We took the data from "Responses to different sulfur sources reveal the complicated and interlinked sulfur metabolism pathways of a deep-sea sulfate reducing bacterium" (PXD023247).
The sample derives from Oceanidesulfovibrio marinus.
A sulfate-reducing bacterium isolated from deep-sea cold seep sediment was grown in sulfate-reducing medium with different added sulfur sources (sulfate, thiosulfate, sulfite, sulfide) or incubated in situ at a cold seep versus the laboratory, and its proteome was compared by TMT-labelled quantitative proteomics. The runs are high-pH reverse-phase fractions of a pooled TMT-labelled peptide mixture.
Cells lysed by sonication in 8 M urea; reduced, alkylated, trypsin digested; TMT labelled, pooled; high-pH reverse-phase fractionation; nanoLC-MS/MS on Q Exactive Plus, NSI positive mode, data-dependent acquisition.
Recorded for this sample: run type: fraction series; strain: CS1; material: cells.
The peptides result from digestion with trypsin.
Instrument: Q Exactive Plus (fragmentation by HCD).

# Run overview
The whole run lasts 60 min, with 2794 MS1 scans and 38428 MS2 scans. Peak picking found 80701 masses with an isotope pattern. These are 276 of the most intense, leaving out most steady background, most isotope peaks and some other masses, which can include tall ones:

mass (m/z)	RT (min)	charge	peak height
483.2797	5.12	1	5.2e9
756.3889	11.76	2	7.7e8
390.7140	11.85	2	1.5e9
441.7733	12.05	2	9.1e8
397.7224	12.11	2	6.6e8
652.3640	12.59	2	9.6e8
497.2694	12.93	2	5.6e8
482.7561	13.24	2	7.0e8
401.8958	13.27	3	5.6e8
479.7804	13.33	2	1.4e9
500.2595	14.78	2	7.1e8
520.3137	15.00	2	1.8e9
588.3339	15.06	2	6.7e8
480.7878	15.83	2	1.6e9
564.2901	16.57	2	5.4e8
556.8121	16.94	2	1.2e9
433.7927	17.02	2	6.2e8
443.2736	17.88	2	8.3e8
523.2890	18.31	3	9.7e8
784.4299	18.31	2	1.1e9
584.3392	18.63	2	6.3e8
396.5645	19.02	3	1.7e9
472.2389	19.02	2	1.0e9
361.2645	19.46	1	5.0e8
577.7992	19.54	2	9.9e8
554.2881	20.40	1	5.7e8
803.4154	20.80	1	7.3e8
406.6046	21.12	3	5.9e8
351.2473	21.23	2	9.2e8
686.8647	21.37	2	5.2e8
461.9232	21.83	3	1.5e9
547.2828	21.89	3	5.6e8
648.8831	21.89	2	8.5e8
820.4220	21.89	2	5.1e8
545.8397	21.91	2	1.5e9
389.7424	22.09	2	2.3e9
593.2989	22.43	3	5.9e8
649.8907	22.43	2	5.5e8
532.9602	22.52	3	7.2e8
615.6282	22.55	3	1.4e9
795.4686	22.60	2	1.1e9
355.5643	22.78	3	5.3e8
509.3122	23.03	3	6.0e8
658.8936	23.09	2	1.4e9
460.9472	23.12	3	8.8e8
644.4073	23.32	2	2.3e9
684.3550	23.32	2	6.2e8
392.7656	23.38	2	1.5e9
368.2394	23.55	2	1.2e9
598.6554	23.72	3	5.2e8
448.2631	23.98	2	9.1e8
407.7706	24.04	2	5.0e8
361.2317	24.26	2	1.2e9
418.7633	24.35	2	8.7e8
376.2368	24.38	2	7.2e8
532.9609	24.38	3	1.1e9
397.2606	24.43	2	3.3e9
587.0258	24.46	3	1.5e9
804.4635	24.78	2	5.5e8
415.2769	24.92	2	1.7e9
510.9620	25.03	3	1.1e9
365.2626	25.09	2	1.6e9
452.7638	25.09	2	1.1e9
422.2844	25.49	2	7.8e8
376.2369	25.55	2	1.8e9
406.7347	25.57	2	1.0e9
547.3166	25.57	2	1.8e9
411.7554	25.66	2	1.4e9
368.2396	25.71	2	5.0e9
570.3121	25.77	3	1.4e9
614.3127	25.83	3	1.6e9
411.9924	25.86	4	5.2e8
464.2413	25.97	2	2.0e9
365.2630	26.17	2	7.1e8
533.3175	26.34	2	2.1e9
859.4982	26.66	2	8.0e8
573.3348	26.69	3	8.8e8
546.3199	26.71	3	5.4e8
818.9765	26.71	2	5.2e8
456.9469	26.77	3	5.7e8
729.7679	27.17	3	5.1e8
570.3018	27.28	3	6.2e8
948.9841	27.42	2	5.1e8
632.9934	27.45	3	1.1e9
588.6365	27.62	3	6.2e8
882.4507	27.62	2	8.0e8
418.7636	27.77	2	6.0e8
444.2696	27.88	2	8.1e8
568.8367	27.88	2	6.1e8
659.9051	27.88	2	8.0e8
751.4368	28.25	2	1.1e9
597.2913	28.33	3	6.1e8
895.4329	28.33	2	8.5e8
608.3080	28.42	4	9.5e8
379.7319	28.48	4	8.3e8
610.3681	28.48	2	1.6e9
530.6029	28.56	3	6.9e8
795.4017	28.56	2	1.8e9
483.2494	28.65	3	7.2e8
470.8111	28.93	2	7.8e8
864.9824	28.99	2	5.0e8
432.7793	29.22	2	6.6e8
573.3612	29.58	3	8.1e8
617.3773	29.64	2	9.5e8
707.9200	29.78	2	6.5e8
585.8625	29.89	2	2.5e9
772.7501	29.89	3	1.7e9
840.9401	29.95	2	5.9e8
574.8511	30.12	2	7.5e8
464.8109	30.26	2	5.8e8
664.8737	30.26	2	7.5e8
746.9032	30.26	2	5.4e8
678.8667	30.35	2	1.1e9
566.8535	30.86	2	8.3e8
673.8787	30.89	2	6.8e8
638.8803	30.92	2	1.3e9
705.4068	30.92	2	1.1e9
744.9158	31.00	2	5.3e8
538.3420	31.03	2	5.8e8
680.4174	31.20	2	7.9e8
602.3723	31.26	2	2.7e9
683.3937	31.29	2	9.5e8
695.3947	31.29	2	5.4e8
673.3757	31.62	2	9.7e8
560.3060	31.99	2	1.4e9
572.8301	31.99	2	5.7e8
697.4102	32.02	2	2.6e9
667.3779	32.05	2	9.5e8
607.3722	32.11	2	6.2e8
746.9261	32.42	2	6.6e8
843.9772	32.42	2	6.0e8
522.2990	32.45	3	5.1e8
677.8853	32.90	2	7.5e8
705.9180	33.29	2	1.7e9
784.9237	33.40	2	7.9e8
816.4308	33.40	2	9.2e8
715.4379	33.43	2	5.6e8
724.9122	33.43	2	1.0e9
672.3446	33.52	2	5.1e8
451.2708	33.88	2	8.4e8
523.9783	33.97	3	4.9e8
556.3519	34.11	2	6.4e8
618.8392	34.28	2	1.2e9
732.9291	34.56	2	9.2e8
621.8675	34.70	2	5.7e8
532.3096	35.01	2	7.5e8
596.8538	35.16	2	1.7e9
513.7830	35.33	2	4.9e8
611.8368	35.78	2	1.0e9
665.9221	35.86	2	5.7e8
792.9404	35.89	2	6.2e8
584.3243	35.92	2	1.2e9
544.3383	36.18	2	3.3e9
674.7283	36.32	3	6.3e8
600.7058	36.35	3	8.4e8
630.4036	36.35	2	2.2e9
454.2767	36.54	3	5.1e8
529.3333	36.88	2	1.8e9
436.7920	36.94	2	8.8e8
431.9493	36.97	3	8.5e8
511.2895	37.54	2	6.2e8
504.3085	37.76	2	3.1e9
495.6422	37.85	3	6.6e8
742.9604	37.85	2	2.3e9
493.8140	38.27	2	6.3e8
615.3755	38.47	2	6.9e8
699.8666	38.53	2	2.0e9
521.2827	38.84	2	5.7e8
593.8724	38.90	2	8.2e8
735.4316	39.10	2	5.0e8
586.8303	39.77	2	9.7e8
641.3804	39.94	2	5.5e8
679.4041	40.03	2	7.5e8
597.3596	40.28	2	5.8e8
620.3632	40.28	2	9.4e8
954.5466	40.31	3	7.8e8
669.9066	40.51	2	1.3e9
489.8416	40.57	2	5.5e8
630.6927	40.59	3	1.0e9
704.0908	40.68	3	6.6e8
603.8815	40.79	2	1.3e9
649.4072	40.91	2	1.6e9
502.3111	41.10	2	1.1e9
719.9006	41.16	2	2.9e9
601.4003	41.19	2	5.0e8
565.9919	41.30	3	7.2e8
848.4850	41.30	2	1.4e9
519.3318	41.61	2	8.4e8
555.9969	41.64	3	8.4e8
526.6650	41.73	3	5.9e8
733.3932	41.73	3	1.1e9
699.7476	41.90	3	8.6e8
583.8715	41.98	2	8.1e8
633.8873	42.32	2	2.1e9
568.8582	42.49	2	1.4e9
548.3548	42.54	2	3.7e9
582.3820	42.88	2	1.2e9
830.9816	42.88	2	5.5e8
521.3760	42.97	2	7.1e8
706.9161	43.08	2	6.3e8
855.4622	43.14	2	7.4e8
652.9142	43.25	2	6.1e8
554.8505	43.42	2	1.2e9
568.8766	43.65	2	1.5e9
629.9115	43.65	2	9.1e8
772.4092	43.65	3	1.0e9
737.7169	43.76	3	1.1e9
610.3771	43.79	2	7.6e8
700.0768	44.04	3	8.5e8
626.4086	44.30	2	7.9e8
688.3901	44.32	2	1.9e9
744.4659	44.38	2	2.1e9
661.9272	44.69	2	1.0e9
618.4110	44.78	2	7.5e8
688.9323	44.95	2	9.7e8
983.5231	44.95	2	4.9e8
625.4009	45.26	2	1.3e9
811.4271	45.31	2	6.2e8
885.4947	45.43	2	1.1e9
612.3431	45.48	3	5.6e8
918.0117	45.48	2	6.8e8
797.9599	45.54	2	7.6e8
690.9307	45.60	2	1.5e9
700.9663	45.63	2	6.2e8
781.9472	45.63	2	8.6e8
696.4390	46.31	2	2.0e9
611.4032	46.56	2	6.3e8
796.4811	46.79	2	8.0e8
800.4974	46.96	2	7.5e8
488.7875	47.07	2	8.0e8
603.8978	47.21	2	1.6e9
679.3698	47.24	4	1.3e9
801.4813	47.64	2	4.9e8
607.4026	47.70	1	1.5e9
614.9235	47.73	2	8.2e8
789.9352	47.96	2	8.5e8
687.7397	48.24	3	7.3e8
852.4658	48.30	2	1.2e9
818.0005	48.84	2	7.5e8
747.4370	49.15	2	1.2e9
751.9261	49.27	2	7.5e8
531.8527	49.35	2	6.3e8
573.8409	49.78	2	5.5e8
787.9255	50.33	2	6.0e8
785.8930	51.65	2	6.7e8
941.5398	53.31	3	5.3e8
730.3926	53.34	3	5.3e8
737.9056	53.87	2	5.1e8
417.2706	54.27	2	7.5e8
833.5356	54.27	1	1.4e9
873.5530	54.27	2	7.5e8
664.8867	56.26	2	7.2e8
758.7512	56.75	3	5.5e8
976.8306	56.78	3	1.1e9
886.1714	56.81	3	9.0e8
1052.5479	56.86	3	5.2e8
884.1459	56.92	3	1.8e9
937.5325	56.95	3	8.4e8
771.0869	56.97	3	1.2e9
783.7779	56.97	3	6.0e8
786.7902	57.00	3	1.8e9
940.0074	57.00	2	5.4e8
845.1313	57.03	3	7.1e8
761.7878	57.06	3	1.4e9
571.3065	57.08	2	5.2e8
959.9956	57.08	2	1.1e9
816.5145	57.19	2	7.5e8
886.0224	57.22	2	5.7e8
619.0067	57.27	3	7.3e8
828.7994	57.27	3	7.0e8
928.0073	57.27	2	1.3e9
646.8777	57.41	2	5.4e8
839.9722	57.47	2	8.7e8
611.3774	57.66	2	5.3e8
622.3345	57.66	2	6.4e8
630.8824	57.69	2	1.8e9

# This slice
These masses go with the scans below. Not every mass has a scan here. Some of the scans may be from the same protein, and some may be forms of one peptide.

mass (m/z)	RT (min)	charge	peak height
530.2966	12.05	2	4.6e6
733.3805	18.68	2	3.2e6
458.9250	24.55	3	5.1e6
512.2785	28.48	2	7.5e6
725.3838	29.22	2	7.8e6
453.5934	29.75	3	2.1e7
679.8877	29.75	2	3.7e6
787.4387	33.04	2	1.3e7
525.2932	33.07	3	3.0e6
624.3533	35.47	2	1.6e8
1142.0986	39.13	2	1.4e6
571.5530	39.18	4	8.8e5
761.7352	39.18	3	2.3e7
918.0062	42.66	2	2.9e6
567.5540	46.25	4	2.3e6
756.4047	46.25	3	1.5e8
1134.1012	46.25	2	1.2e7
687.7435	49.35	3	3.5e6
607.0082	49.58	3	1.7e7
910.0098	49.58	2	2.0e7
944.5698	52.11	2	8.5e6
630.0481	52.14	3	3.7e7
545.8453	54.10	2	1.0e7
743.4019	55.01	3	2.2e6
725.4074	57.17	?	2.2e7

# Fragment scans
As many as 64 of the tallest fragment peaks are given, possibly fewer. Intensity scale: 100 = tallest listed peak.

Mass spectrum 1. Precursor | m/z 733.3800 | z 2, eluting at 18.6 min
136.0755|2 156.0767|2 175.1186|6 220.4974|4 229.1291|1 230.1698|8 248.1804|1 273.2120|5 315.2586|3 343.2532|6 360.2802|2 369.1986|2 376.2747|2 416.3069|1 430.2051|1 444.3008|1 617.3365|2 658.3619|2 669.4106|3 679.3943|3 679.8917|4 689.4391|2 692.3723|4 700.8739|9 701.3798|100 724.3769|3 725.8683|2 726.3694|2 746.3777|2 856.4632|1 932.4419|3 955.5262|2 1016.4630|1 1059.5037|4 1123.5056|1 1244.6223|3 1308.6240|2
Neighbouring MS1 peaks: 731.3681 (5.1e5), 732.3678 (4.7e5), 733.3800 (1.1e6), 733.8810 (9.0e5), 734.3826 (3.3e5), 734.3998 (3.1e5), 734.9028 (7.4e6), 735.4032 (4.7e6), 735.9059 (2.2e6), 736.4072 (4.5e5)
Shortlist:
1) [TMT6plex]-LTM[Oxidation]EEAVSNAR, 0.90
From: SGNH hydrolase-type esterase domain-containing protein (E8L03_08390, A0ABX6NFY7)
Peak annotations:
175.1186 y1
229.1291 y2-NH3
230.1698 tag ion
315.2586 a1
343.2532 b1
416.3069 a2
430.2051 y4-NH3
444.3008 b2
617.3365 y6
701.3798 parent-CH4SO++
724.3769 parent-H2O++
746.3777 y7
856.4632 b6-CH4SO
955.5262 b7-CH4SO
1059.5037 y10-CH4SO
1123.5056 y10

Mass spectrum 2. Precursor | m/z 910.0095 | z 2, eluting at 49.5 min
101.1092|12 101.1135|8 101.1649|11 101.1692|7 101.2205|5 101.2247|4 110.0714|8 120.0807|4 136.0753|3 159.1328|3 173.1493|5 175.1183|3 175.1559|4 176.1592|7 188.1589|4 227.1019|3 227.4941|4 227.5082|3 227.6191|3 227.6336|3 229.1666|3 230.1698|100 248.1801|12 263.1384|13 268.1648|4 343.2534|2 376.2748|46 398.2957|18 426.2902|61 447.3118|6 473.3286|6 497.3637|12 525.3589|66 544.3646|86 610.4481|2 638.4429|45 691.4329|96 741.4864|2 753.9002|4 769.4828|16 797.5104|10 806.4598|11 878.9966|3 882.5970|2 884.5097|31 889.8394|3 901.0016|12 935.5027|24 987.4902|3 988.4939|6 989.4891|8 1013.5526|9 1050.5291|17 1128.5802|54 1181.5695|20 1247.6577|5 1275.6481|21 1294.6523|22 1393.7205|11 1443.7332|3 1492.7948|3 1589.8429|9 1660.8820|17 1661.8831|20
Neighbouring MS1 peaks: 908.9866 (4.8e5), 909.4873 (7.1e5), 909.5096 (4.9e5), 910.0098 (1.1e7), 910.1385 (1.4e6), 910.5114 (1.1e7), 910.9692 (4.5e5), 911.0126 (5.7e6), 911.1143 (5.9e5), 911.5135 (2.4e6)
Shortlist:
1) [TMT6plex]-PVVLMDEDFPAK[TMT6plex], 0.99
From: Iron-sulfur cluster carrier protein (DQK91_06910, A0A6P1ZIJ5)
Peak annotations:
120.0807 imm F
230.1698 tag ion
376.2748 y1
398.2957 a2
426.2902 b2
447.3118 y2
497.3637 a3
525.3589 b3
544.3646 y3
610.4481 a4
638.4429 b4
691.4329 y4
741.4864 a5
769.4828 b5
806.4598 y5
884.5097 b6
901.0016 parent-H2O++
935.5027 y6
1013.5526 b7
1050.5291 y7
1128.5802 b8
1181.5695 y8
1247.6577 a9
1275.6481 b9
1294.6523 y9
1393.7205 y10
1443.7332 b11
1492.7948 y11

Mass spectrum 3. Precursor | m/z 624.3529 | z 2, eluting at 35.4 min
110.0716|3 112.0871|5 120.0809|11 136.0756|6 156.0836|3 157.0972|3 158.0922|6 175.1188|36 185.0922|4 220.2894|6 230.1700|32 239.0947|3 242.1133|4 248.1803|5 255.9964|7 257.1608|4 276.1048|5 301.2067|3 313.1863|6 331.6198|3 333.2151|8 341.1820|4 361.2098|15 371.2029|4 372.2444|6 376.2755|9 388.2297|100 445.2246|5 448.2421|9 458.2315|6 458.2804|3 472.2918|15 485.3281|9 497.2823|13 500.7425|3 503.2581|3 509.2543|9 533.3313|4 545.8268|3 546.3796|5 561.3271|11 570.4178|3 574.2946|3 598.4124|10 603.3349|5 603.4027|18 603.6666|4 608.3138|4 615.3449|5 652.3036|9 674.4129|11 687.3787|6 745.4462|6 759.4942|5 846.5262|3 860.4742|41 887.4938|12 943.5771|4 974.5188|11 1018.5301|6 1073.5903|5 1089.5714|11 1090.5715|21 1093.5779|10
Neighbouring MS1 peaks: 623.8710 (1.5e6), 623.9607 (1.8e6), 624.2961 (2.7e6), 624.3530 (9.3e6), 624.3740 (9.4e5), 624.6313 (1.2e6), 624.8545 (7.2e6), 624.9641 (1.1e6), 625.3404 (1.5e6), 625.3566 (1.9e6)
Shortlist:
1) [TMT6plex]-MSILADGGVR, 0.99
From: Alpha-hydroxy-acid oxidizing protein (DQK91_06525, A0A6P1ZI89)
Peak annotations:
112.0871 imm R-NH3
157.0972 int GV
158.0922 y1-NH3
175.1188 y1
230.1700 tag ion
257.1608 y2-NH3
333.2151 a1
361.2098 b1
371.2029 y4-NH3
388.2297 y4
448.2421 b2
503.2581 y5
533.3313 a3
561.3271 b3
574.2946 y6
615.3449 parent-H2O++
674.4129 b4
687.3787 y7
745.4462 b5
860.4742 b6
887.4938 y9
974.5188 b8
1073.5903 b9

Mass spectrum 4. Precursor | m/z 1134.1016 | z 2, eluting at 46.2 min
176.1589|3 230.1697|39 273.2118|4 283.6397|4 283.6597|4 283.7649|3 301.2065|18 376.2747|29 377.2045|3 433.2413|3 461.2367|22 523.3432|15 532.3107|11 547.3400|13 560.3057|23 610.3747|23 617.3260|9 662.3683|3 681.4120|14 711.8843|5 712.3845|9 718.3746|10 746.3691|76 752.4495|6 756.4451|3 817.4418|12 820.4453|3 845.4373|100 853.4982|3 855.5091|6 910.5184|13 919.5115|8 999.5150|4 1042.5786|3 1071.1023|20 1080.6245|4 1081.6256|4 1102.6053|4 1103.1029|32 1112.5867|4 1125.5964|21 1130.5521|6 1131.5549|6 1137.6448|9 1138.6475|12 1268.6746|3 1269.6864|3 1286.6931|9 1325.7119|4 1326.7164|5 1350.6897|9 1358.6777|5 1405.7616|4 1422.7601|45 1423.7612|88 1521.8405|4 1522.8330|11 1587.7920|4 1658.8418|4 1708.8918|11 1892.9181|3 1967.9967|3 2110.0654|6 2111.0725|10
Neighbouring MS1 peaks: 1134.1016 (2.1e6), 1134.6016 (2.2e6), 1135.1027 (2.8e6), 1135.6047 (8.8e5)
Shortlist:
1) [TMT6plex]-AC[Carbamidomethyl]VGEVPGMGGLGTAASFK[TMT6plex], 0.99
From: Alpha-hydroxy-acid oxidizing protein (DQK91_06525, A0A6P1ZI89)
Peak annotations:
230.1697 tag ion
273.2118 a1
301.2065 b1
376.2747 y1
433.2413 a2
461.2367 b2
523.3432 y2
532.3107 a3
560.3057 b3
610.3747 y3
617.3260 b4
681.4120 y4
711.8843 y13++
718.3746 a5
746.3691 b5
752.4495 y5
817.4418 a6
845.4373 b6
853.4982 y6
910.5184 y7
999.5150 b8
1080.6245 y9
1081.6256 y9 13C
1130.5521 b9
1131.5549 b9 13C
1137.6448 y10
1138.6475 y10 13C
1268.6746 y11
1269.6864 y11 13C
1325.7119 y12
1326.7164 y12 13C
1422.7601 y13
1521.8405 y14

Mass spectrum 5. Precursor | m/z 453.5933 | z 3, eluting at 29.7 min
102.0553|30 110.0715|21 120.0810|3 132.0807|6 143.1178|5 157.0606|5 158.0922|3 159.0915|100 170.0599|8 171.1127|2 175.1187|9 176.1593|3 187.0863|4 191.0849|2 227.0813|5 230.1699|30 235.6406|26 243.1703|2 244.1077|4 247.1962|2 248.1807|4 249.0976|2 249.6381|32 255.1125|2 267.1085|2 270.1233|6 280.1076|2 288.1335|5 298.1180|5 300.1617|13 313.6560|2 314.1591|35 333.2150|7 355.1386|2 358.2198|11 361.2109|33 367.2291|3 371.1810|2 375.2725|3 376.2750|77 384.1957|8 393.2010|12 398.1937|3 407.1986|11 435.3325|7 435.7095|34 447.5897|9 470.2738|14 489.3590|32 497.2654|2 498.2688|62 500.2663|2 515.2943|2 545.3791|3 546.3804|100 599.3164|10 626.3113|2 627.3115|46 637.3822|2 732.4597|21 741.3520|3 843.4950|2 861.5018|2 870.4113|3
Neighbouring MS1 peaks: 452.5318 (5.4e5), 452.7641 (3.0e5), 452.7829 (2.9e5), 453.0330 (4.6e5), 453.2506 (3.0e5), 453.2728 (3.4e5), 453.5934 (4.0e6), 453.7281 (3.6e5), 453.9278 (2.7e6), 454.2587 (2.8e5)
Shortlist:
1) [TMT6plex]-MHEWGLK[TMT6plex], 0.99
From: Alpha-hydroxy-acid oxidizing protein (DQK91_06525, A0A6P1ZI89)
Peak annotations:
102.0553 imm E
110.0715 imm H
143.1178 int GL-CO
159.0915 imm W
171.1127 int GL
230.1699 tag ion
244.1077 int WG
249.0976 int HE-H2O
249.6381 b2++
267.1085 int HE
314.1591 b3++
333.2150 a1
358.2198 y4-NH3++
361.2109 b1
376.2750 y1
398.1937 b4-H2O++
407.1986 b4++
435.7095 b5++
447.5897 parent-H2O+++
470.2738 a2
489.3590 y2
498.2688 b2
546.3804 y3
599.3164 a3
627.3115 b3
732.4597 y4
843.4950 y5-H2O
861.5018 y5
870.4113 b5

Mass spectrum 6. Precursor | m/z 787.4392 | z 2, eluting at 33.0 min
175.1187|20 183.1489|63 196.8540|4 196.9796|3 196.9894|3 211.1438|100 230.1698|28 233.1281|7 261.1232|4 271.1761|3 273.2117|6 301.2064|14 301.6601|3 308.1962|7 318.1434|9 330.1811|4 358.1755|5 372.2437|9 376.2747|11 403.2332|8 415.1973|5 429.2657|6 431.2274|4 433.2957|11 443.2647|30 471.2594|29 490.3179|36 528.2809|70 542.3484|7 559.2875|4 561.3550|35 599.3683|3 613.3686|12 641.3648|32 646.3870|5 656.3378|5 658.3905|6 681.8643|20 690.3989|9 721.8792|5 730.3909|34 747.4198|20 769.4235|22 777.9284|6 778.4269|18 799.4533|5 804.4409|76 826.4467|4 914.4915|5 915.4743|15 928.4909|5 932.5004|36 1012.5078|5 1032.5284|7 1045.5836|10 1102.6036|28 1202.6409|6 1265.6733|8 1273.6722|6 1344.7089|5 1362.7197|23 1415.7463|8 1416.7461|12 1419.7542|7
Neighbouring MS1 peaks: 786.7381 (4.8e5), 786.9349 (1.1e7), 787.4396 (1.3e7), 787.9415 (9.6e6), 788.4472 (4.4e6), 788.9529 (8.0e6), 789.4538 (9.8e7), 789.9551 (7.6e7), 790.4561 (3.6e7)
Shortlist:
1) [TMT6plex]-AAGLGAEESSLALR, 0.90
From: Glycosyl transferase family 1 (E8L03_20715, A0ABX6NM32)
Peak annotations:
175.1187 y1
230.1698 tag ion
271.1761 y2-NH3
273.2117 a1
301.2064 b1
372.2437 b2
429.2657 b3
542.3484 b4
599.3683 b5
646.3870 y6
778.4269 parent-H2O++
799.4533 b7
928.4909 b8
1032.5284 y10
1202.6409 y12
1273.6722 y13

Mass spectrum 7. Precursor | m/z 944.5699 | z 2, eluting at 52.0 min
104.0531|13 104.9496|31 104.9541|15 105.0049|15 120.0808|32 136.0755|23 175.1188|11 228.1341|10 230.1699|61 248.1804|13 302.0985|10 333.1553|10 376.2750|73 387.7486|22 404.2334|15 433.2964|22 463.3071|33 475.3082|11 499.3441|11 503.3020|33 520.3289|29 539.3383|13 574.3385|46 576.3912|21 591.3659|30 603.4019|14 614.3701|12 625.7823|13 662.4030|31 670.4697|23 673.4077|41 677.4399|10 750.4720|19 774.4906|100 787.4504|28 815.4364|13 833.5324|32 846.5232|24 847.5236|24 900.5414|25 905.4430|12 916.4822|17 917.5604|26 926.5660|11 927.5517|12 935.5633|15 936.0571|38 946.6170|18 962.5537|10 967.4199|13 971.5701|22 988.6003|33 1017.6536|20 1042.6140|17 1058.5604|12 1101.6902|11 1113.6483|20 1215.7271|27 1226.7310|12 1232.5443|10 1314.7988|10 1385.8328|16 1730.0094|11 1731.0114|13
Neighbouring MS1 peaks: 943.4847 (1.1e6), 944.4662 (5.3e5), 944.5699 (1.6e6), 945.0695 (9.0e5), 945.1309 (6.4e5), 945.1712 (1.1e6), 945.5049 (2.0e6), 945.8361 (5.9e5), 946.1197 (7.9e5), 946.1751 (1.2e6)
Shortlist:
1) [TMT6plex]-SSVAVNLAAALAASGK[TMT6plex], 0.99
From: Iron-sulfur cluster carrier protein (DQK91_06910, A0A6P1ZIJ5)
Peak annotations:
228.1341 int NL
230.1699 tag ion
376.2750 y1
404.2334 b2
433.2964 y2
475.3082 a3
503.3020 b3
520.3289 y3
574.3385 b4
591.3659 y4
662.4030 y5
673.4077 b5
787.4504 b6
846.5232 y7
847.5236 y7 13C
900.5414 b7
917.5604 y8
935.5633 parent-H2O++
936.0571 parent-NH3++
971.5701 b8
988.6003 y9
1042.6140 b9
1101.6902 y10
1113.6483 b10
1215.7271 y11
1226.7310 b11
1314.7988 y12
1385.8328 y13

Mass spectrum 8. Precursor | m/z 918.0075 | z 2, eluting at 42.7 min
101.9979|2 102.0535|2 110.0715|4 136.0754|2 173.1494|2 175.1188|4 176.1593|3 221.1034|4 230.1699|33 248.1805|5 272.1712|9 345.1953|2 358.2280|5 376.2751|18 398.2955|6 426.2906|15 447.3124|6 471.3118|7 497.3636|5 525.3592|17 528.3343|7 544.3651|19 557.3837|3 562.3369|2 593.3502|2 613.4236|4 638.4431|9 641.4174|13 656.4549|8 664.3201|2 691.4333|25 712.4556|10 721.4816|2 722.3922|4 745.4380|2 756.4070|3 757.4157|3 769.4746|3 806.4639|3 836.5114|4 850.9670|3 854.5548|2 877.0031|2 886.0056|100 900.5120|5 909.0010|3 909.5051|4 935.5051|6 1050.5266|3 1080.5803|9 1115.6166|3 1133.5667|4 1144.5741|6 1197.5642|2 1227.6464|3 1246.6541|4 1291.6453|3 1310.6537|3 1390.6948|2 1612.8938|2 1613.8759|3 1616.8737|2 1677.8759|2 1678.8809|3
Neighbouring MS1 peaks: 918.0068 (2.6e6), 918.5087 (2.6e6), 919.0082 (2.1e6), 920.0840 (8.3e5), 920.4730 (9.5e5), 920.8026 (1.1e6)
Compared with scan 2, this peptide measures about 16.00 Da heavier. The peaks in common include that scan's b4, y1, y2, y3, y4, y5, y6 and y7. Moved by the same mass: scan 2's b6 to 900.5120, b8 to 1144.5741, b9 to 1291.6453, y8 to 1197.5642, y9 to 1310.6537.
Shortlist:
1) [TMT6plex]-PVVLM[Oxidation]DEDFPAK[TMT6plex], 0.99
From: Iron-sulfur cluster carrier protein (DQK91_06910, A0A6P1ZIJ5)
Peak annotations:
102.0535 imm E
230.1699 tag ion
376.2751 y1
398.2955 a2
426.2906 b2
447.3124 y2
497.3636 a3
525.3592 b3
544.3651 y3
638.4431 b4
691.4333 y4
721.4816 b5-CH4SO
806.4639 y5
836.5114 b6-CH4SO
886.0056 parent-CH4SO++
900.5120 b6
909.0010 parent-H2O++
909.5051 parent-H2O++ 13C
935.5051 y6
1050.5266 y7
1080.5803 b8-CH4SO
1133.5667 y8-CH4SO
1144.5741 b8
1197.5642 y8
1227.6464 b9-CH4SO
1246.6541 y9-CH4SO
1291.6453 b9
1310.6537 y9

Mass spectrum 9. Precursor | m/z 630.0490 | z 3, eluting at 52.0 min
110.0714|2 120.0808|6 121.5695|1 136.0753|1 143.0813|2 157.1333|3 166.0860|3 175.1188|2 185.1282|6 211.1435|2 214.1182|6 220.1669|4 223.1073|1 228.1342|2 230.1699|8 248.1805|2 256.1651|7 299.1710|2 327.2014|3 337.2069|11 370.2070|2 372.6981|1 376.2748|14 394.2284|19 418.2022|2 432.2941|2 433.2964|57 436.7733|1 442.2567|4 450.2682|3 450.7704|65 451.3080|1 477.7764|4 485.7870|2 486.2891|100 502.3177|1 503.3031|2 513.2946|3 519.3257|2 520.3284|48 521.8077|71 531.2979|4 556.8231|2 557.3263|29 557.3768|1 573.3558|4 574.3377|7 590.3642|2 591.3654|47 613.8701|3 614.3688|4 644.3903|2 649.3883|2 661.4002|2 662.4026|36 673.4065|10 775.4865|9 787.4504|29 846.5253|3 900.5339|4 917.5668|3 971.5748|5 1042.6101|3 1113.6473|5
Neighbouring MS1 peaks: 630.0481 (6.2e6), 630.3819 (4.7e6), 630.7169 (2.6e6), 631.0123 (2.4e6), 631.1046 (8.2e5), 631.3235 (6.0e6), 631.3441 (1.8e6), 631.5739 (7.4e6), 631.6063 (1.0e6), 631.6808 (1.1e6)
The same neutral mass as scan 7, in a different charge state and at about the same time. Recurring here: scan 7's b10, y1, y2, y3, y4, y5, y7 and y8.
Shortlist:
1) [TMT6plex]-SSVAVNLAAALAASGK[TMT6plex], 0.99
From: Iron-sulfur cluster carrier protein (DQK91_06910, A0A6P1ZIJ5)
Peak annotations:
143.0813 int AA
157.1333 int LA-CO
185.1282 int LA
214.1182 int VN
228.1342 int NL
230.1699 tag ion
256.1651 int LAA
299.1710 int NLA
327.2014 int VNL
370.2070 int NLAA
376.2748 y1
433.2964 y2
450.7704 y8-NH3++
486.2891 y9-NH3++
502.3177 y3-H2O
503.3031 b3
520.3284 y3
573.3558 y4-H2O
574.3377 b4
591.3654 y4
644.3903 y5-H2O
649.3883 y12-NH3++
662.4026 y5
673.4065 b5
775.4865 y6
787.4504 b6
846.5253 y7
900.5339 b7
917.5668 y8
971.5748 b8
1042.6101 b9
1113.6473 b10

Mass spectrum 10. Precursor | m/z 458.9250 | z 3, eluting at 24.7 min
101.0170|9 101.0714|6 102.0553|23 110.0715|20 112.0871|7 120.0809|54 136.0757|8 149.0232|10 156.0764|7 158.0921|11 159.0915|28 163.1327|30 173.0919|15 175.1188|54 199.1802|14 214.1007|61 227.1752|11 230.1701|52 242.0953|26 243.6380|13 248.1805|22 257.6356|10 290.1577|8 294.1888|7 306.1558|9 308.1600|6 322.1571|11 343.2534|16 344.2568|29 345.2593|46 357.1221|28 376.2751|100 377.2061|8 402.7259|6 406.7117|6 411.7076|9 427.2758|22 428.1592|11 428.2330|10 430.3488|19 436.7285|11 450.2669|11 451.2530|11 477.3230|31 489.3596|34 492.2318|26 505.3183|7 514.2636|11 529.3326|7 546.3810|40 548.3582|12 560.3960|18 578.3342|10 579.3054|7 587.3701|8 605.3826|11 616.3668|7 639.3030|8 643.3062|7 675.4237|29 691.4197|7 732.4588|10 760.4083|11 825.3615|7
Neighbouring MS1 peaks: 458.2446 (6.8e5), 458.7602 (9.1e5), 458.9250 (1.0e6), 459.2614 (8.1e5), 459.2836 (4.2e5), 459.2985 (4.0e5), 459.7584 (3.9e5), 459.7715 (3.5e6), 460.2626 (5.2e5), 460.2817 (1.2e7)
Relative to scan 5, this peptide measures about 16.00 Da heavier. Recurring here: scan 5's y1, y2, y3 and y4. Shifted by that mass, divided by the ion's charge: scan 5's b1 to 377.2061, b2 to 514.2636, b2++ to 257.6356, b3 to 643.3062, b3++ to 322.1571.
Shortlist:
1) [TMT6plex]-M[Oxidation]HEWGLK[TMT6plex], 0.99
From: Alpha-hydroxy-acid oxidizing protein (DQK91_06525, A0A6P1ZI89)
Peak annotations:
102.0553 imm E
110.0715 imm H
159.0915 imm W
230.1701 tag ion
257.6356 b2++
322.1571 b3++
376.2751 y1
377.2061 b1
450.2669 b2-CH4SO
489.3596 y2
514.2636 b2
546.3810 y3
579.3054 b3-CH4SO
643.3062 b3
732.4588 y4
Probably mixed in: [TMT6plex]-M[Oxidation]DFEGATK[TMT6plex] [z=3] - y2 477.3230, b2 492.2318, y3 548.3582, y4 605.3826, b3 639.3030, b5 825.3615

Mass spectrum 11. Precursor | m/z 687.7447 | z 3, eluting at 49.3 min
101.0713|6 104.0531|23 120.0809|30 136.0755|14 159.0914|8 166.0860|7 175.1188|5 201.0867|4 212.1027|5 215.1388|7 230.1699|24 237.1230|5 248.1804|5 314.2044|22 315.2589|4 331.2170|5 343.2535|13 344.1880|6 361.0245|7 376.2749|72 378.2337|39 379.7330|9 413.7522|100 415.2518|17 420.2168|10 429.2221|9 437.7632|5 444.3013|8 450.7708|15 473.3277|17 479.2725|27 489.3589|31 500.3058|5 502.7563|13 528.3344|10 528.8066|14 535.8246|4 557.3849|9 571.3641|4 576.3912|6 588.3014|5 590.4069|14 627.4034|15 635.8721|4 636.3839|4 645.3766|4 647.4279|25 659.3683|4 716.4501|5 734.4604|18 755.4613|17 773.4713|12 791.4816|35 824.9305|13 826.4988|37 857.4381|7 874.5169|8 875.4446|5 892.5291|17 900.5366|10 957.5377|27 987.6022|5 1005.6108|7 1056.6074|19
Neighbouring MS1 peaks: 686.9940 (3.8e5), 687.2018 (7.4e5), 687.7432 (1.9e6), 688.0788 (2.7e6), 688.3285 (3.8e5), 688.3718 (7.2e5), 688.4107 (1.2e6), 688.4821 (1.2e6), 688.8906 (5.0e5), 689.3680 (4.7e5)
Shortlist:
1) [TMT6plex]-GQLVQAMVLTGSGTIK[TMT6plex], 0.99
From: Alpha-hydroxy-acid oxidizing protein (DQK91_06525, A0A6P1ZI89)
Peak annotations:
101.0713 imm Q
104.0531 imm M
215.1388 int LT
230.1699 tag ion
314.2044 int VLT
376.2749 y1
415.2518 b2
437.7632 y7-H2O++
489.3589 y2
528.3344 b3
590.4069 y3
627.4034 b4
647.4279 y4
716.4501 y5-H2O
734.4604 y5
755.4613 b5
773.4713 y6-H2O
791.4816 y6
826.4988 b6
874.5169 y7-H2O
892.5291 y7
957.5377 b7
987.6022 y8-H2O
1005.6108 y8
1056.6074 b8

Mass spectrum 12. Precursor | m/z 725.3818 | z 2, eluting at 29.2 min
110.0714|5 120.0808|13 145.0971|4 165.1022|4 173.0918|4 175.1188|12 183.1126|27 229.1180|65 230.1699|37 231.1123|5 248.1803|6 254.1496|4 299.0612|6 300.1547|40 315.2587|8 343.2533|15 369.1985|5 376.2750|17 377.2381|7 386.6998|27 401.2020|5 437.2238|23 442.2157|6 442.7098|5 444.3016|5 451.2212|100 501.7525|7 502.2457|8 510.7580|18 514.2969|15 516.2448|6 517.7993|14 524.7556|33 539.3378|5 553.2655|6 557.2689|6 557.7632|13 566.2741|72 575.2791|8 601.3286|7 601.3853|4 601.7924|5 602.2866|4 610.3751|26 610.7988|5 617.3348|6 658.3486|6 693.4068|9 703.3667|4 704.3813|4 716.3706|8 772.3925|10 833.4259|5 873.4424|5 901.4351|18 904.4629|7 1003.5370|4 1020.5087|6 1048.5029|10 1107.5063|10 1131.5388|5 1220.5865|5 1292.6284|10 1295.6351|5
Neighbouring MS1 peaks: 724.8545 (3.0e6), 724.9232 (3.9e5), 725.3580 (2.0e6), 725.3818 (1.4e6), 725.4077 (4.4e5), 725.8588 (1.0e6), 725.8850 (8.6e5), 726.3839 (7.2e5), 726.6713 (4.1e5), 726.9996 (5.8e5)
Relative to scan 1, the neutral mass is about 16.00 Da lighter. Recurring here: scan 1's b1, b2, y1 and y6. Moved by the same mass: scan 1's y10 to 1107.5063.
Shortlist:
1) [TMT6plex]-LTMEEAVSNAR, 0.90
From: SGNH hydrolase-type esterase domain-containing protein (E8L03_08390, A0ABX6NFY7)
Peak annotations:
175.1188 y1
230.1699 tag ion
315.2587 a1
343.2533 b1
444.3016 b2
617.3348 y6
704.3813 b4
716.3706 parent-H2O++
833.4259 b5
904.4629 b6
1003.5370 b7
1107.5063 y10

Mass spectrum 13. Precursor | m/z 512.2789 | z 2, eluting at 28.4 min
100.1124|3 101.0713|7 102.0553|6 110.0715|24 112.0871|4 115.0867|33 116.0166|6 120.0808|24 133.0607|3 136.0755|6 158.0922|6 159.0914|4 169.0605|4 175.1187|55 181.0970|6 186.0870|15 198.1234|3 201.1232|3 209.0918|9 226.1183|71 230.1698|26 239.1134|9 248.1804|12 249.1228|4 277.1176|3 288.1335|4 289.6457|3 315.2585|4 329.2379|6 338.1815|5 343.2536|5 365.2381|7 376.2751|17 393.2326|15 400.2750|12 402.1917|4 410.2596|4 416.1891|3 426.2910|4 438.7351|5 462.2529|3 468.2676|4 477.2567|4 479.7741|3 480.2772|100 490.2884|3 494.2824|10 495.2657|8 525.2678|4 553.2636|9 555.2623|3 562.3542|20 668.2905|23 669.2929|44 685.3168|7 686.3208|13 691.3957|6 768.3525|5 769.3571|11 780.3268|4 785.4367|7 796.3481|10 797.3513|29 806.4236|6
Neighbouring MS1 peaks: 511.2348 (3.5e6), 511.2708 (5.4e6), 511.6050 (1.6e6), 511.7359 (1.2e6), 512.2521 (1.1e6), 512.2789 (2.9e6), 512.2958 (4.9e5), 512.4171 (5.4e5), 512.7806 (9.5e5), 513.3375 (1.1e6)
Shortlist: no peptide assigned

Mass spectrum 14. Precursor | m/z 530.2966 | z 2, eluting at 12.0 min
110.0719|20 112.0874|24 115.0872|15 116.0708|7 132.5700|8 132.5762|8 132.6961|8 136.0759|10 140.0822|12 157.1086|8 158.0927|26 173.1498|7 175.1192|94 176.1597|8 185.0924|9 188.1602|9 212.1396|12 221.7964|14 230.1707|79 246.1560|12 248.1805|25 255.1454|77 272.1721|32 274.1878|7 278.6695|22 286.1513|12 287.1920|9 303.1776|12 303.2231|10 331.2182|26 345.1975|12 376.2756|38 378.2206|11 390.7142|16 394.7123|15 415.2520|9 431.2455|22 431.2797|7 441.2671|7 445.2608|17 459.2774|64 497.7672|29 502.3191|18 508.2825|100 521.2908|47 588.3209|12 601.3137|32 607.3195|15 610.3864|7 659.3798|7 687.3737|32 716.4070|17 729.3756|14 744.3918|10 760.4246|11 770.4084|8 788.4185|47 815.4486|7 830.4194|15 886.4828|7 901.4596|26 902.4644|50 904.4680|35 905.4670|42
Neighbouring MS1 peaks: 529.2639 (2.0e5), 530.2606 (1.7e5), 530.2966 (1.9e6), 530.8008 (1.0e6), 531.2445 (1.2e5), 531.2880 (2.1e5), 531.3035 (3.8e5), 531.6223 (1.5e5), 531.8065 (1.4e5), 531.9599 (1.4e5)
Shortlist:
1) [TMT6plex]-TQPMTPR, 0.98
From: Cyclic nucleotide-binding protein (DQK91_15115, A0A6P1ZHI2)
Peak annotations:
112.0874 imm R-NH3
157.1086 y1-H2O
158.0927 y1-NH3
175.1192 y1
230.1707 tag ion
255.1454 y2-NH3
272.1721 y2
303.2231 a1
331.2182 b1
431.2797 a2
441.2671 b2-H2O
459.2774 b2
521.2908 parent-H2O++
601.3137 y5
659.3798 a4
687.3737 b4
729.3756 y6
760.4246 a5
770.4084 b5-H2O
788.4185 b5

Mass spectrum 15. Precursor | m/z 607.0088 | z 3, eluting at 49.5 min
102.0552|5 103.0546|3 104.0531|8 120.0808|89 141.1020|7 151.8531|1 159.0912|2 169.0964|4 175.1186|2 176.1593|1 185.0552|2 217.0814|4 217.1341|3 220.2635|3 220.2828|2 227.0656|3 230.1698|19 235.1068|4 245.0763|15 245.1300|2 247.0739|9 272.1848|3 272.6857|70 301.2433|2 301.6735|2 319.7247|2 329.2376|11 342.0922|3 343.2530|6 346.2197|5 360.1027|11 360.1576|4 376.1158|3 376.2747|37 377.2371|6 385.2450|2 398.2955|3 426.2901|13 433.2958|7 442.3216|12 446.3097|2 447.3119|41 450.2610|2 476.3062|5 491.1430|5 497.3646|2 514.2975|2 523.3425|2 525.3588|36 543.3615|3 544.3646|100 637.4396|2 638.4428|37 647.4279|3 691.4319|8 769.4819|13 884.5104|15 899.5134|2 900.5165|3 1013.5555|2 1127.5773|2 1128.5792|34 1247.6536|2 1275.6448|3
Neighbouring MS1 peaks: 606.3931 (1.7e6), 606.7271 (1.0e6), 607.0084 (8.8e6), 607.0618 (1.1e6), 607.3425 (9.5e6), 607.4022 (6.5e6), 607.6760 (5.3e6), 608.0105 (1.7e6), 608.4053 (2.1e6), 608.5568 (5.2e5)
Same neutral mass as scan 2, in a different charge state and at about the same time. Recurring here: scan 2's b6, b7, b8, b9, y1, y2, y3 and y4.
Shortlist:
1) [TMT6plex]-PVVLMDEDFPAK[TMT6plex], 0.99
From: Iron-sulfur cluster carrier protein (DQK91_06910, A0A6P1ZIJ5)
Peak annotations:
102.0552 imm E
104.0531 imm M
120.0808 imm F
141.1020 int PA-CO
169.0964 int PA
217.0814 int DE-CO
217.1341 int LM-CO
227.0656 int DE-H2O
230.1698 tag ion
245.0763 int DE
245.1300 int LM
247.0739 int MD
272.6857 y3++
342.0922 int DED-H2O
346.2197 y4++
360.1027 int DED
360.1576 int LMD
376.1158 int MDE
376.2747 y1
398.2955 a2
426.2901 b2
447.3119 y2
491.1430 int MDED
497.3646 a3
525.3588 b3
544.3646 y3
638.4428 b4
691.4319 y4
769.4819 b5
884.5104 b6
1013.5555 b7
1128.5792 b8
1247.6536 a9
1275.6448 b9

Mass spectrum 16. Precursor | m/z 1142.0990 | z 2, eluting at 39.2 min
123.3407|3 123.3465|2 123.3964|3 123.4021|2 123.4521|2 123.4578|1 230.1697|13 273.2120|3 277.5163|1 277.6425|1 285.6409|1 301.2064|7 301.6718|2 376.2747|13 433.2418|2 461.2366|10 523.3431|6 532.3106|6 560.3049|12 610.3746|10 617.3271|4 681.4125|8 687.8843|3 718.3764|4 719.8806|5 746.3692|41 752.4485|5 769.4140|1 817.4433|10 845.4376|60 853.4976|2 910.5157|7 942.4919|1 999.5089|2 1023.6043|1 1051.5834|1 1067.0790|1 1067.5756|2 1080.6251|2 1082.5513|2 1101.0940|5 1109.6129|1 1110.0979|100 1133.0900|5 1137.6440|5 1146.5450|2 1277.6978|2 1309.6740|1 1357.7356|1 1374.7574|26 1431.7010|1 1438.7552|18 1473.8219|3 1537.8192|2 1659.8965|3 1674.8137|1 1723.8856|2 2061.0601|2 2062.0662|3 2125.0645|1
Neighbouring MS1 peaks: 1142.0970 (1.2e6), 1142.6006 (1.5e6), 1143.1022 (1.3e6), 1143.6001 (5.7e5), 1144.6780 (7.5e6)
Compared with scan 4, this peptide measures about 15.99 Da heavier. The peaks in common include scan 4's y2, y3, y4, y5, y6, y7, y9 and y10. Shifted by that mass, divided by the ion's charge: scan 4's b9 to 1146.5450, y13 to 1438.7552, y13++ to 719.8806, y14 to 1537.8192.
Shortlist:
1) [TMT6plex]-AC[Carbamidomethyl]VGEVPGM[Oxidation]GGLGTAASFK[TMT6plex], 0.99
From: Alpha-hydroxy-acid oxidizing protein (DQK91_06525, A0A6P1ZI89)
Peak annotations:
230.1697 tag ion
273.2120 a1
301.2064 b1
376.2747 y1
433.2418 a2
461.2366 b2
523.3431 y2
532.3106 a3
560.3049 b3
610.3746 y3
617.3271 b4
681.4125 y4
687.8843 y13-CH4SO++
718.3764 a5
719.8806 y13++
746.3692 b5
752.4485 y5
769.4140 y14++
817.4433 a6
845.4376 b6
853.4976 y6
910.5157 y7
942.4919 b7
999.5089 b8
1023.6043 y8
1080.6251 y9
1082.5513 b9-CH4SO
1110.0979 parent-CH4SO++
1133.0900 parent-H2O++
1137.6440 y10
1146.5450 b9
1277.6978 y12-CH4SO
1309.6740 b12-CH4SO
1374.7574 y13-CH4SO
1438.7552 y13
1473.8219 y14-CH4SO
1537.8192 y14
1659.8965 y16-CH4SO
1723.8856 y16

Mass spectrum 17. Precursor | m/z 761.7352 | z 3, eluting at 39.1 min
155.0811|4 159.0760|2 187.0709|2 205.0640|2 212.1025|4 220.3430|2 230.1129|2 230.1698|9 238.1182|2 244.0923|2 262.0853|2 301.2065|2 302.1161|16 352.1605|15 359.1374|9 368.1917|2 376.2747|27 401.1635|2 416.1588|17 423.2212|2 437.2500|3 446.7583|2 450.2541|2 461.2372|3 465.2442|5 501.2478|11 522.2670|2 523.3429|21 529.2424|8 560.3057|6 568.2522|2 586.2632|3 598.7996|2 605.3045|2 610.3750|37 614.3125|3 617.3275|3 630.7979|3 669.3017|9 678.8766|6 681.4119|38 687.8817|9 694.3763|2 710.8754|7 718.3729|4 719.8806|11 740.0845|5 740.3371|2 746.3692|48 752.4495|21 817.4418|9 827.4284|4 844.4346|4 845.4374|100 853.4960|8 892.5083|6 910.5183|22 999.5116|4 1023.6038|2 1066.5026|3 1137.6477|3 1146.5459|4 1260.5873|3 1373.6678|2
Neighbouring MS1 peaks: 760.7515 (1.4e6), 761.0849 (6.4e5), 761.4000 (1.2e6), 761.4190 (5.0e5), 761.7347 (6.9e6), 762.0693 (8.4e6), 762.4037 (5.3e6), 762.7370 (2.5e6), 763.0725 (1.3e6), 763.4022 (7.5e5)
Same neutral mass as scan 16, at another charge and at about the same time. The peaks in common include scan 16's y3, y4, y5, y6, y7, y8, y10 and y13++.
Shortlist:
1) [TMT6plex]-AC[Carbamidomethyl]VGEVPGM[Oxidation]GGLGTAASFK[TMT6plex], 0.99
From: Alpha-hydroxy-acid oxidizing protein (DQK91_06525, A0A6P1ZI89)
Peak annotations:
155.0811 int PG
159.0760 int GT
187.0709 int GE
205.0640 int GM[Oxidation]
212.1025 int GTA-H2O
230.1129 int GTA
230.1698 tag ion
262.0853 int GM[Oxidation]G
301.2065 b1
302.1161 int PGM[Oxidation]
359.1374 int PGM[Oxidation]G
376.2747 y1
416.1588 int PGM[Oxidation]GG
446.7583 y7-H2O++
461.2372 b2
523.3429 y2
529.2424 int PGM[Oxidation]GGL
560.3057 b3
610.3750 y3
617.3275 b4
681.4119 y4
687.8817 y13-CH4SO++
710.8754 y13-H2O++
718.3729 a5
719.8806 y13++
746.3692 b5
752.4495 y5
817.4418 a6
827.4284 b6-H2O
845.4374 b6
853.4960 y6
892.5083 y7-H2O
910.5183 y7
999.5116 b8
1023.6038 y8
1137.6477 y10
1146.5459 b9
1260.5873 b11
1373.6678 b12

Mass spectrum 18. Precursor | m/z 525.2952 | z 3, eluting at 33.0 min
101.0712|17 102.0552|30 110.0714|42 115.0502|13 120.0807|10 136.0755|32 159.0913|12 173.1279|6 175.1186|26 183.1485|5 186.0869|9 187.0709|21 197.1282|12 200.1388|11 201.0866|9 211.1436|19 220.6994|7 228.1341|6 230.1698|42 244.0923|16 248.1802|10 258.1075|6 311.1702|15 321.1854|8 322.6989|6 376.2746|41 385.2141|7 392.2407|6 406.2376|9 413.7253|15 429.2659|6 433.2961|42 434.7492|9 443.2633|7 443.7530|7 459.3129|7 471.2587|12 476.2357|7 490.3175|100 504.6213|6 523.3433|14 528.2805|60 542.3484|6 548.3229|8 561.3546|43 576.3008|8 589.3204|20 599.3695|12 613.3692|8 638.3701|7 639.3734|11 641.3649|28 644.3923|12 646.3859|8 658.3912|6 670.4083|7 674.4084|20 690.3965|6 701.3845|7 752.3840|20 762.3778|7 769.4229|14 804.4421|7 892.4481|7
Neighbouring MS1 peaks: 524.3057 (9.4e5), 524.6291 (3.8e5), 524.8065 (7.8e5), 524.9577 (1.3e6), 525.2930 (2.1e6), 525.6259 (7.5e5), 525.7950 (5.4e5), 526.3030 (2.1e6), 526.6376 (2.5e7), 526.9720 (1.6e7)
Same neutral mass as scan 6, at another charge and at about the same time. Recurring here: scan 6's b3, b4, b5, y1 and y6.
Shortlist:
1) [TMT6plex]-AAGLGAEESSLALR, 0.90
From: Glycosyl transferase family 1 (E8L03_20715, A0ABX6NM32)
Peak annotations:
102.0552 imm E
175.1186 y1
230.1698 tag ion
429.2659 b3
542.3484 b4
599.3695 b5
646.3859 y6
670.4083 b6

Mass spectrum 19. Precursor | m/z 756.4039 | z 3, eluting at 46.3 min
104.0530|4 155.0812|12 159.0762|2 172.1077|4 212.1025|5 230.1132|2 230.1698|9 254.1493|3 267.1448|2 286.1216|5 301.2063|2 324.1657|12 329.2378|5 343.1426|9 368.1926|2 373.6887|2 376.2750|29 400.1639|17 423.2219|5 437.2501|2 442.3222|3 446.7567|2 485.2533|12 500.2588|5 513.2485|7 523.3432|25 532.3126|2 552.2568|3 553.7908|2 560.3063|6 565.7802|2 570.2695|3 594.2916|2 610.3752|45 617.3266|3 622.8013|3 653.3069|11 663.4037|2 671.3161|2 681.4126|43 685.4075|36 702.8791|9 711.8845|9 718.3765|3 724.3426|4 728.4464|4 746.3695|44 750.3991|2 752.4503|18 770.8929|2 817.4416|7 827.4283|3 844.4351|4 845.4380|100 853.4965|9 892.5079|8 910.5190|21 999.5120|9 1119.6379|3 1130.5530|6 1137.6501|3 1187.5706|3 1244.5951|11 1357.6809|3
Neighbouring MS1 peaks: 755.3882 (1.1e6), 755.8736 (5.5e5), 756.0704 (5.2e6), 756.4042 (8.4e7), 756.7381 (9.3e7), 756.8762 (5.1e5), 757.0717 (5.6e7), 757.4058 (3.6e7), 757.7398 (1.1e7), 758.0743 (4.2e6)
The same neutral mass as scan 4, in a different charge state and at about the same time. Shared peaks include that scan's y2, y3, y4, y5, y6, y7, y10 and y13++.
Shortlist:
1) [TMT6plex]-AC[Carbamidomethyl]VGEVPGMGGLGTAASFK[TMT6plex], 0.99
From: Alpha-hydroxy-acid oxidizing protein (DQK91_06525, A0A6P1ZI89)
Peak annotations:
104.0530 imm M
155.0812 int PG
159.0762 int GT
212.1025 int GTA-H2O
230.1132 int GTA
230.1698 tag ion
254.1493 int VPG
286.1216 int PGM
301.2063 b1
343.1426 int PGMG
376.2750 y1
400.1639 int PGMGG
446.7567 y7-H2O++
513.2485 int PGMGGL
523.3432 y2
532.3126 a3
560.3063 b3
610.3752 y3
617.3266 b4
663.4037 y4-H2O
681.4126 y4
702.8791 y13-H2O++
711.8845 y13++
718.3765 a5
746.3695 b5
750.3991 parent-H2O+++
752.4503 y5
817.4416 a6
827.4283 b6-H2O
845.4380 b6
853.4965 y6
892.5079 y7-H2O
910.5190 y7
999.5120 b8
1119.6379 y10-H2O
1130.5530 b9
1137.6501 y10
1187.5706 b10
1244.5951 b11
1357.6809 b12

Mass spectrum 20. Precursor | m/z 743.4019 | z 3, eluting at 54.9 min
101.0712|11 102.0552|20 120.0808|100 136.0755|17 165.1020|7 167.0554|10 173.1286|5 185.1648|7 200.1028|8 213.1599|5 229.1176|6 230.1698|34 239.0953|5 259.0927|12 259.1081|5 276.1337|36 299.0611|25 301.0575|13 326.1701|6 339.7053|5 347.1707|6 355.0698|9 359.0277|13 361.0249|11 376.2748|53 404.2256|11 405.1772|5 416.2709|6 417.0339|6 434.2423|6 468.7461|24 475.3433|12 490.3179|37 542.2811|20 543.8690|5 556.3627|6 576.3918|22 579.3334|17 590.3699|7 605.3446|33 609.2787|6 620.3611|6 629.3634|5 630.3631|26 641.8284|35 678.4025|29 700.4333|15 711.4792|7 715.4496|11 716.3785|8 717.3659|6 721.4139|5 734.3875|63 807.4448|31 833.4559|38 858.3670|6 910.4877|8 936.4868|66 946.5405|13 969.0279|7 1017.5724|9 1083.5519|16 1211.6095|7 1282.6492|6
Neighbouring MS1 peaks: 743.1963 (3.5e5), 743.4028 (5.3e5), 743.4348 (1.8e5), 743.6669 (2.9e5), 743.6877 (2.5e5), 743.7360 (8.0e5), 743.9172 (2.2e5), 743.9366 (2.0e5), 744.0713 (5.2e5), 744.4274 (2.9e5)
Shortlist:
1) [TMT6plex]-SVYVEEFQALVEDNK[TMT6plex], 0.99
From: Dodecin domain-containing protein (E8L03_14895, A0ABX6NHM5)
Peak annotations:
101.0712 imm Q
102.0552 imm E
120.0808 imm F
136.0755 imm Y
185.1648 int LV-CO
200.1028 int QA
213.1599 int LV
229.1176 int VE
230.1698 tag ion
259.0927 int EE
276.1337 int FQ
347.1707 int FQA
376.2748 y1
405.1772 int EFQ
416.2709 b2
490.3179 y2
579.3334 b3
605.3446 y3
678.4025 b4
716.3785 y4-H2O
717.3659 y4-NH3
734.3875 y4
807.4448 b5
833.4559 y5
936.4868 b6
946.5405 y6
1017.5724 y7
1083.5519 b7
1211.6095 b8
1282.6492 b9

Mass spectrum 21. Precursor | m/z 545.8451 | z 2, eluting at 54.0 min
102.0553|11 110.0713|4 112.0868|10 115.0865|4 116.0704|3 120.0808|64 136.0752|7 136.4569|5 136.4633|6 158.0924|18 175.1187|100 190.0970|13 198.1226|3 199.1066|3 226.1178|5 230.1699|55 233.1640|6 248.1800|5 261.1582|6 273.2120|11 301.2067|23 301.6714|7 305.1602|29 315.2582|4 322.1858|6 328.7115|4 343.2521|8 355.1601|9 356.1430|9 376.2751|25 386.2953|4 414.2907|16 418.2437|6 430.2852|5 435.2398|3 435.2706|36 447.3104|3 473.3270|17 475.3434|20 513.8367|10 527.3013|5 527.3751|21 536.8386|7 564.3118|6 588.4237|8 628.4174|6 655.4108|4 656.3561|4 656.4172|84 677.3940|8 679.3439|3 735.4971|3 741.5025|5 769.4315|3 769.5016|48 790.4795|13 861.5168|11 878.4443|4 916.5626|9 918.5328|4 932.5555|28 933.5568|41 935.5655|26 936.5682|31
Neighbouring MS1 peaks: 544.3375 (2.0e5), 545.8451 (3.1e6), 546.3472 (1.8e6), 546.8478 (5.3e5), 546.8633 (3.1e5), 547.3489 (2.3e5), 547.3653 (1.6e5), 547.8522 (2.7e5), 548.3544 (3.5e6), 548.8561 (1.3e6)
Shortlist:
1) [TMT6plex]-ALLELFR, 0.99
From: Cyclic nucleotide-binding protein (DQK91_15115, A0A6P1ZHI2)
Peak annotations:
102.0553 imm E
112.0868 imm R-NH3
120.0808 imm F
158.0924 y1-NH3
175.1187 y1
230.1699 tag ion
233.1640 int LF-CO
261.1582 int LF
273.2120 a1
301.2067 b1
305.1602 y2-NH3
322.1858 y2
386.2953 a2
414.2907 b2
418.2437 y3-NH3
435.2706 y3
527.3751 b3
536.8386 parent-H2O++
564.3118 y4
628.4174 a4
656.4172 b4
677.3940 y5
741.5025 a5
769.5016 b5
790.4795 y6
916.5626 b6

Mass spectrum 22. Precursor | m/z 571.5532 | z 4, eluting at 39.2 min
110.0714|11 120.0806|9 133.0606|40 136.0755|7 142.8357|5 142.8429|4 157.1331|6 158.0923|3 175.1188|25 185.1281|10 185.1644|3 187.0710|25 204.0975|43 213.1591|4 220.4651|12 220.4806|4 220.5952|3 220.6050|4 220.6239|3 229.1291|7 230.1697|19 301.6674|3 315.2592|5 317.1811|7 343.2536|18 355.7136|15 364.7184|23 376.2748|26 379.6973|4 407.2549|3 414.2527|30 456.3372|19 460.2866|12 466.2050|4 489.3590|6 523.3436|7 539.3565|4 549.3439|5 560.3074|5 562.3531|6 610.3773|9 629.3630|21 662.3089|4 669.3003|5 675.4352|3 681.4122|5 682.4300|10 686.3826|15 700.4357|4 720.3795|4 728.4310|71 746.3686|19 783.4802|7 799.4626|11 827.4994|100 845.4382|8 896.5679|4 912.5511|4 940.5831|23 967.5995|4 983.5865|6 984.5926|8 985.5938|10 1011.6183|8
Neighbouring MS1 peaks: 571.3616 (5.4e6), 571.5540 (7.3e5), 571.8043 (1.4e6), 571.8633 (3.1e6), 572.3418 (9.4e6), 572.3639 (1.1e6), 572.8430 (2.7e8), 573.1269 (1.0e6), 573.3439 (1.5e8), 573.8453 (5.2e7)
Same neutral mass as scan 17, at another charge and at about the same time. The peaks in common include that scan's b3, b5, b6, y1, y2, y3 and y4.
Shortlist:
1) [TMT6plex]-AC[Carbamidomethyl]VGEVPGM[Oxidation]GGLGTAASFK[TMT6plex], 0.90
From: Alpha-hydroxy-acid oxidizing protein (DQK91_06525, A0A6P1ZI89)
Peak annotations:
120.0806 imm F
230.1697 tag ion
376.2748 y1
523.3436 y2
560.3074 b3
610.3773 y3
681.4122 y4
746.3686 b5
845.4382 b6

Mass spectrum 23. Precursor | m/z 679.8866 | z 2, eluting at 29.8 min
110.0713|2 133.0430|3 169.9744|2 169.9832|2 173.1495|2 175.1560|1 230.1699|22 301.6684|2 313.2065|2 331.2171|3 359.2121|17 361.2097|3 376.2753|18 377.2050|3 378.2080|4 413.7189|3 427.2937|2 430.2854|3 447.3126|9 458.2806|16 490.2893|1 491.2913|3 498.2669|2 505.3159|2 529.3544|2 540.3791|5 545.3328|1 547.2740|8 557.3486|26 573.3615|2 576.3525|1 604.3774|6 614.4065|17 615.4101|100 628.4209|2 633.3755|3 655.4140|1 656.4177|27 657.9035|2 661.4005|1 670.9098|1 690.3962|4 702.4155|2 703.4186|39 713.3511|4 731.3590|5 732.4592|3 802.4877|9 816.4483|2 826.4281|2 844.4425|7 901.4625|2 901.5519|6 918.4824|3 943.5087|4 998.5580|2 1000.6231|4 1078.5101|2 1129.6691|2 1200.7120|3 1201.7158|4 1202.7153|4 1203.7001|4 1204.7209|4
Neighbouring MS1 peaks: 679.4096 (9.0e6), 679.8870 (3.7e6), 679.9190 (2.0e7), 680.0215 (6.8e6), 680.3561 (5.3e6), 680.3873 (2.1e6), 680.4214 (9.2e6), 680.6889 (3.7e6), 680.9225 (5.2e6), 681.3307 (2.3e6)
Same neutral mass as scan 5, in a different charge state and at about the same time. The peaks in common include that scan's b1, b2, y1 and y4.
Shortlist:
1) [TMT6plex]-MHEWGLK[TMT6plex], 0.90
From: Alpha-hydroxy-acid oxidizing protein (DQK91_06525, A0A6P1ZI89)
Peak annotations:
110.0713 imm H
230.1699 tag ion
361.2097 b1
376.2753 y1
498.2669 b2
529.3544 y3-NH3
732.4592 y4
998.5580 y6

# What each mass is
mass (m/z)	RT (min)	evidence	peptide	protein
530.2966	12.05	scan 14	[TMT6plex]-TQPMTPR	Cyclic nucleotide-binding protein (A0A6P1ZHI2)
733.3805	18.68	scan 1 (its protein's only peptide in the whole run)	[TMT6plex]-LTM[Oxidation]EEAVSNAR	SGNH hydrolase-type esterase domain-containing protein (A0ABX6NFY7) (rests on one peptide)
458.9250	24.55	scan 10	[TMT6plex]-M[Oxidation]HEWGLK[TMT6plex]	Alpha-hydroxy-acid oxidizing protein (A0A6P1ZI89)
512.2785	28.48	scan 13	unassigned	-
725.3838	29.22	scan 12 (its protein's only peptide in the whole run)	[TMT6plex]-LTMEEAVSNAR	SGNH hydrolase-type esterase domain-containing protein (A0ABX6NFY7) (rests on one peptide)
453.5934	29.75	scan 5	[TMT6plex]-MHEWGLK[TMT6plex]	Alpha-hydroxy-acid oxidizing protein (A0A6P1ZI89)
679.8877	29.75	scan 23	[TMT6plex]-MHEWGLK[TMT6plex]	Alpha-hydroxy-acid oxidizing protein (A0A6P1ZI89)
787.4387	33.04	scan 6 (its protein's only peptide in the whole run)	[TMT6plex]-AAGLGAEESSLALR	Glycosyl transferase family 1 (A0ABX6NM32) (rests on one peptide)
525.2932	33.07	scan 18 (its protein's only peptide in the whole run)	[TMT6plex]-AAGLGAEESSLALR	Glycosyl transferase family 1 (A0ABX6NM32) (rests on one peptide)
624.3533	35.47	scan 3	[TMT6plex]-MSILADGGVR	Alpha-hydroxy-acid oxidizing protein (A0A6P1ZI89)
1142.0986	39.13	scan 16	[TMT6plex]-AC[Carbamidomethyl]VGEVPGM[Oxidation]GGLGTAASFK[TMT6plex]	Alpha-hydroxy-acid oxidizing protein (A0A6P1ZI89)
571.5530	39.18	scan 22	[TMT6plex]-AC[Carbamidomethyl]VGEVPGM[Oxidation]GGLGTAASFK[TMT6plex]	Alpha-hydroxy-acid oxidizing protein (A0A6P1ZI89)
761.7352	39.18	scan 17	[TMT6plex]-AC[Carbamidomethyl]VGEVPGM[Oxidation]GGLGTAASFK[TMT6plex]	Alpha-hydroxy-acid oxidizing protein (A0A6P1ZI89)
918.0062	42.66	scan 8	[TMT6plex]-PVVLM[Oxidation]DEDFPAK[TMT6plex]	Iron-sulfur cluster carrier protein (A0A6P1ZIJ5)
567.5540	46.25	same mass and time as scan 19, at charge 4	[TMT6plex]-AC[Carbamidomethyl]VGEVPGMGGLGTAASFK[TMT6plex]	Alpha-hydroxy-acid oxidizing protein (A0A6P1ZI89)
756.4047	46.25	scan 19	[TMT6plex]-AC[Carbamidomethyl]VGEVPGMGGLGTAASFK[TMT6plex]	Alpha-hydroxy-acid oxidizing protein (A0A6P1ZI89)
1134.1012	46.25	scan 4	[TMT6plex]-AC[Carbamidomethyl]VGEVPGMGGLGTAASFK[TMT6plex]	Alpha-hydroxy-acid oxidizing protein (A0A6P1ZI89)
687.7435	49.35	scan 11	[TMT6plex]-GQLVQAMVLTGSGTIK[TMT6plex]	Alpha-hydroxy-acid oxidizing protein (A0A6P1ZI89)
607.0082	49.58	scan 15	[TMT6plex]-PVVLMDEDFPAK[TMT6plex]	Iron-sulfur cluster carrier protein (A0A6P1ZIJ5)
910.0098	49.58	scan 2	[TMT6plex]-PVVLMDEDFPAK[TMT6plex]	Iron-sulfur cluster carrier protein (A0A6P1ZIJ5)
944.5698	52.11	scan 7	[TMT6plex]-SSVAVNLAAALAASGK[TMT6plex]	Iron-sulfur cluster carrier protein (A0A6P1ZIJ5)
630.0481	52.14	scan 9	[TMT6plex]-SSVAVNLAAALAASGK[TMT6plex]	Iron-sulfur cluster carrier protein (A0A6P1ZIJ5)
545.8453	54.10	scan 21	[TMT6plex]-ALLELFR	Cyclic nucleotide-binding protein (A0A6P1ZHI2)
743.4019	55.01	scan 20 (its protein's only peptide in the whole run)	[TMT6plex]-SVYVEEFQALVEDNK[TMT6plex]	Dodecin domain-containing protein (A0ABX6NHM5) (rests on one peptide)
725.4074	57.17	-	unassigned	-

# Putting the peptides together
- Scans 2, 7, 8, 9 and 15: 2 peptides of Iron-sulfur cluster carrier protein (DQK91_06910, A0A6P1ZIJ5). These scans cover residues 50-65 and 257-268 of its 294 residues.
- Scans 3, 4, 5, 10, 11, 16, 17, 19, 22 and 23: 4 peptides of Alpha-hydroxy-acid oxidizing protein (DQK91_06525, A0A6P1ZI89). These scans cover residues 26-44, 203-209, 263-272 and 315-330 of its 342 residues.
- Scans 14 and 21: 2 peptides of Cyclic nucleotide-binding protein (DQK91_15115, A0A6P1ZHI2). These scans cover residues 16-22 and 240-246 of its 785 residues.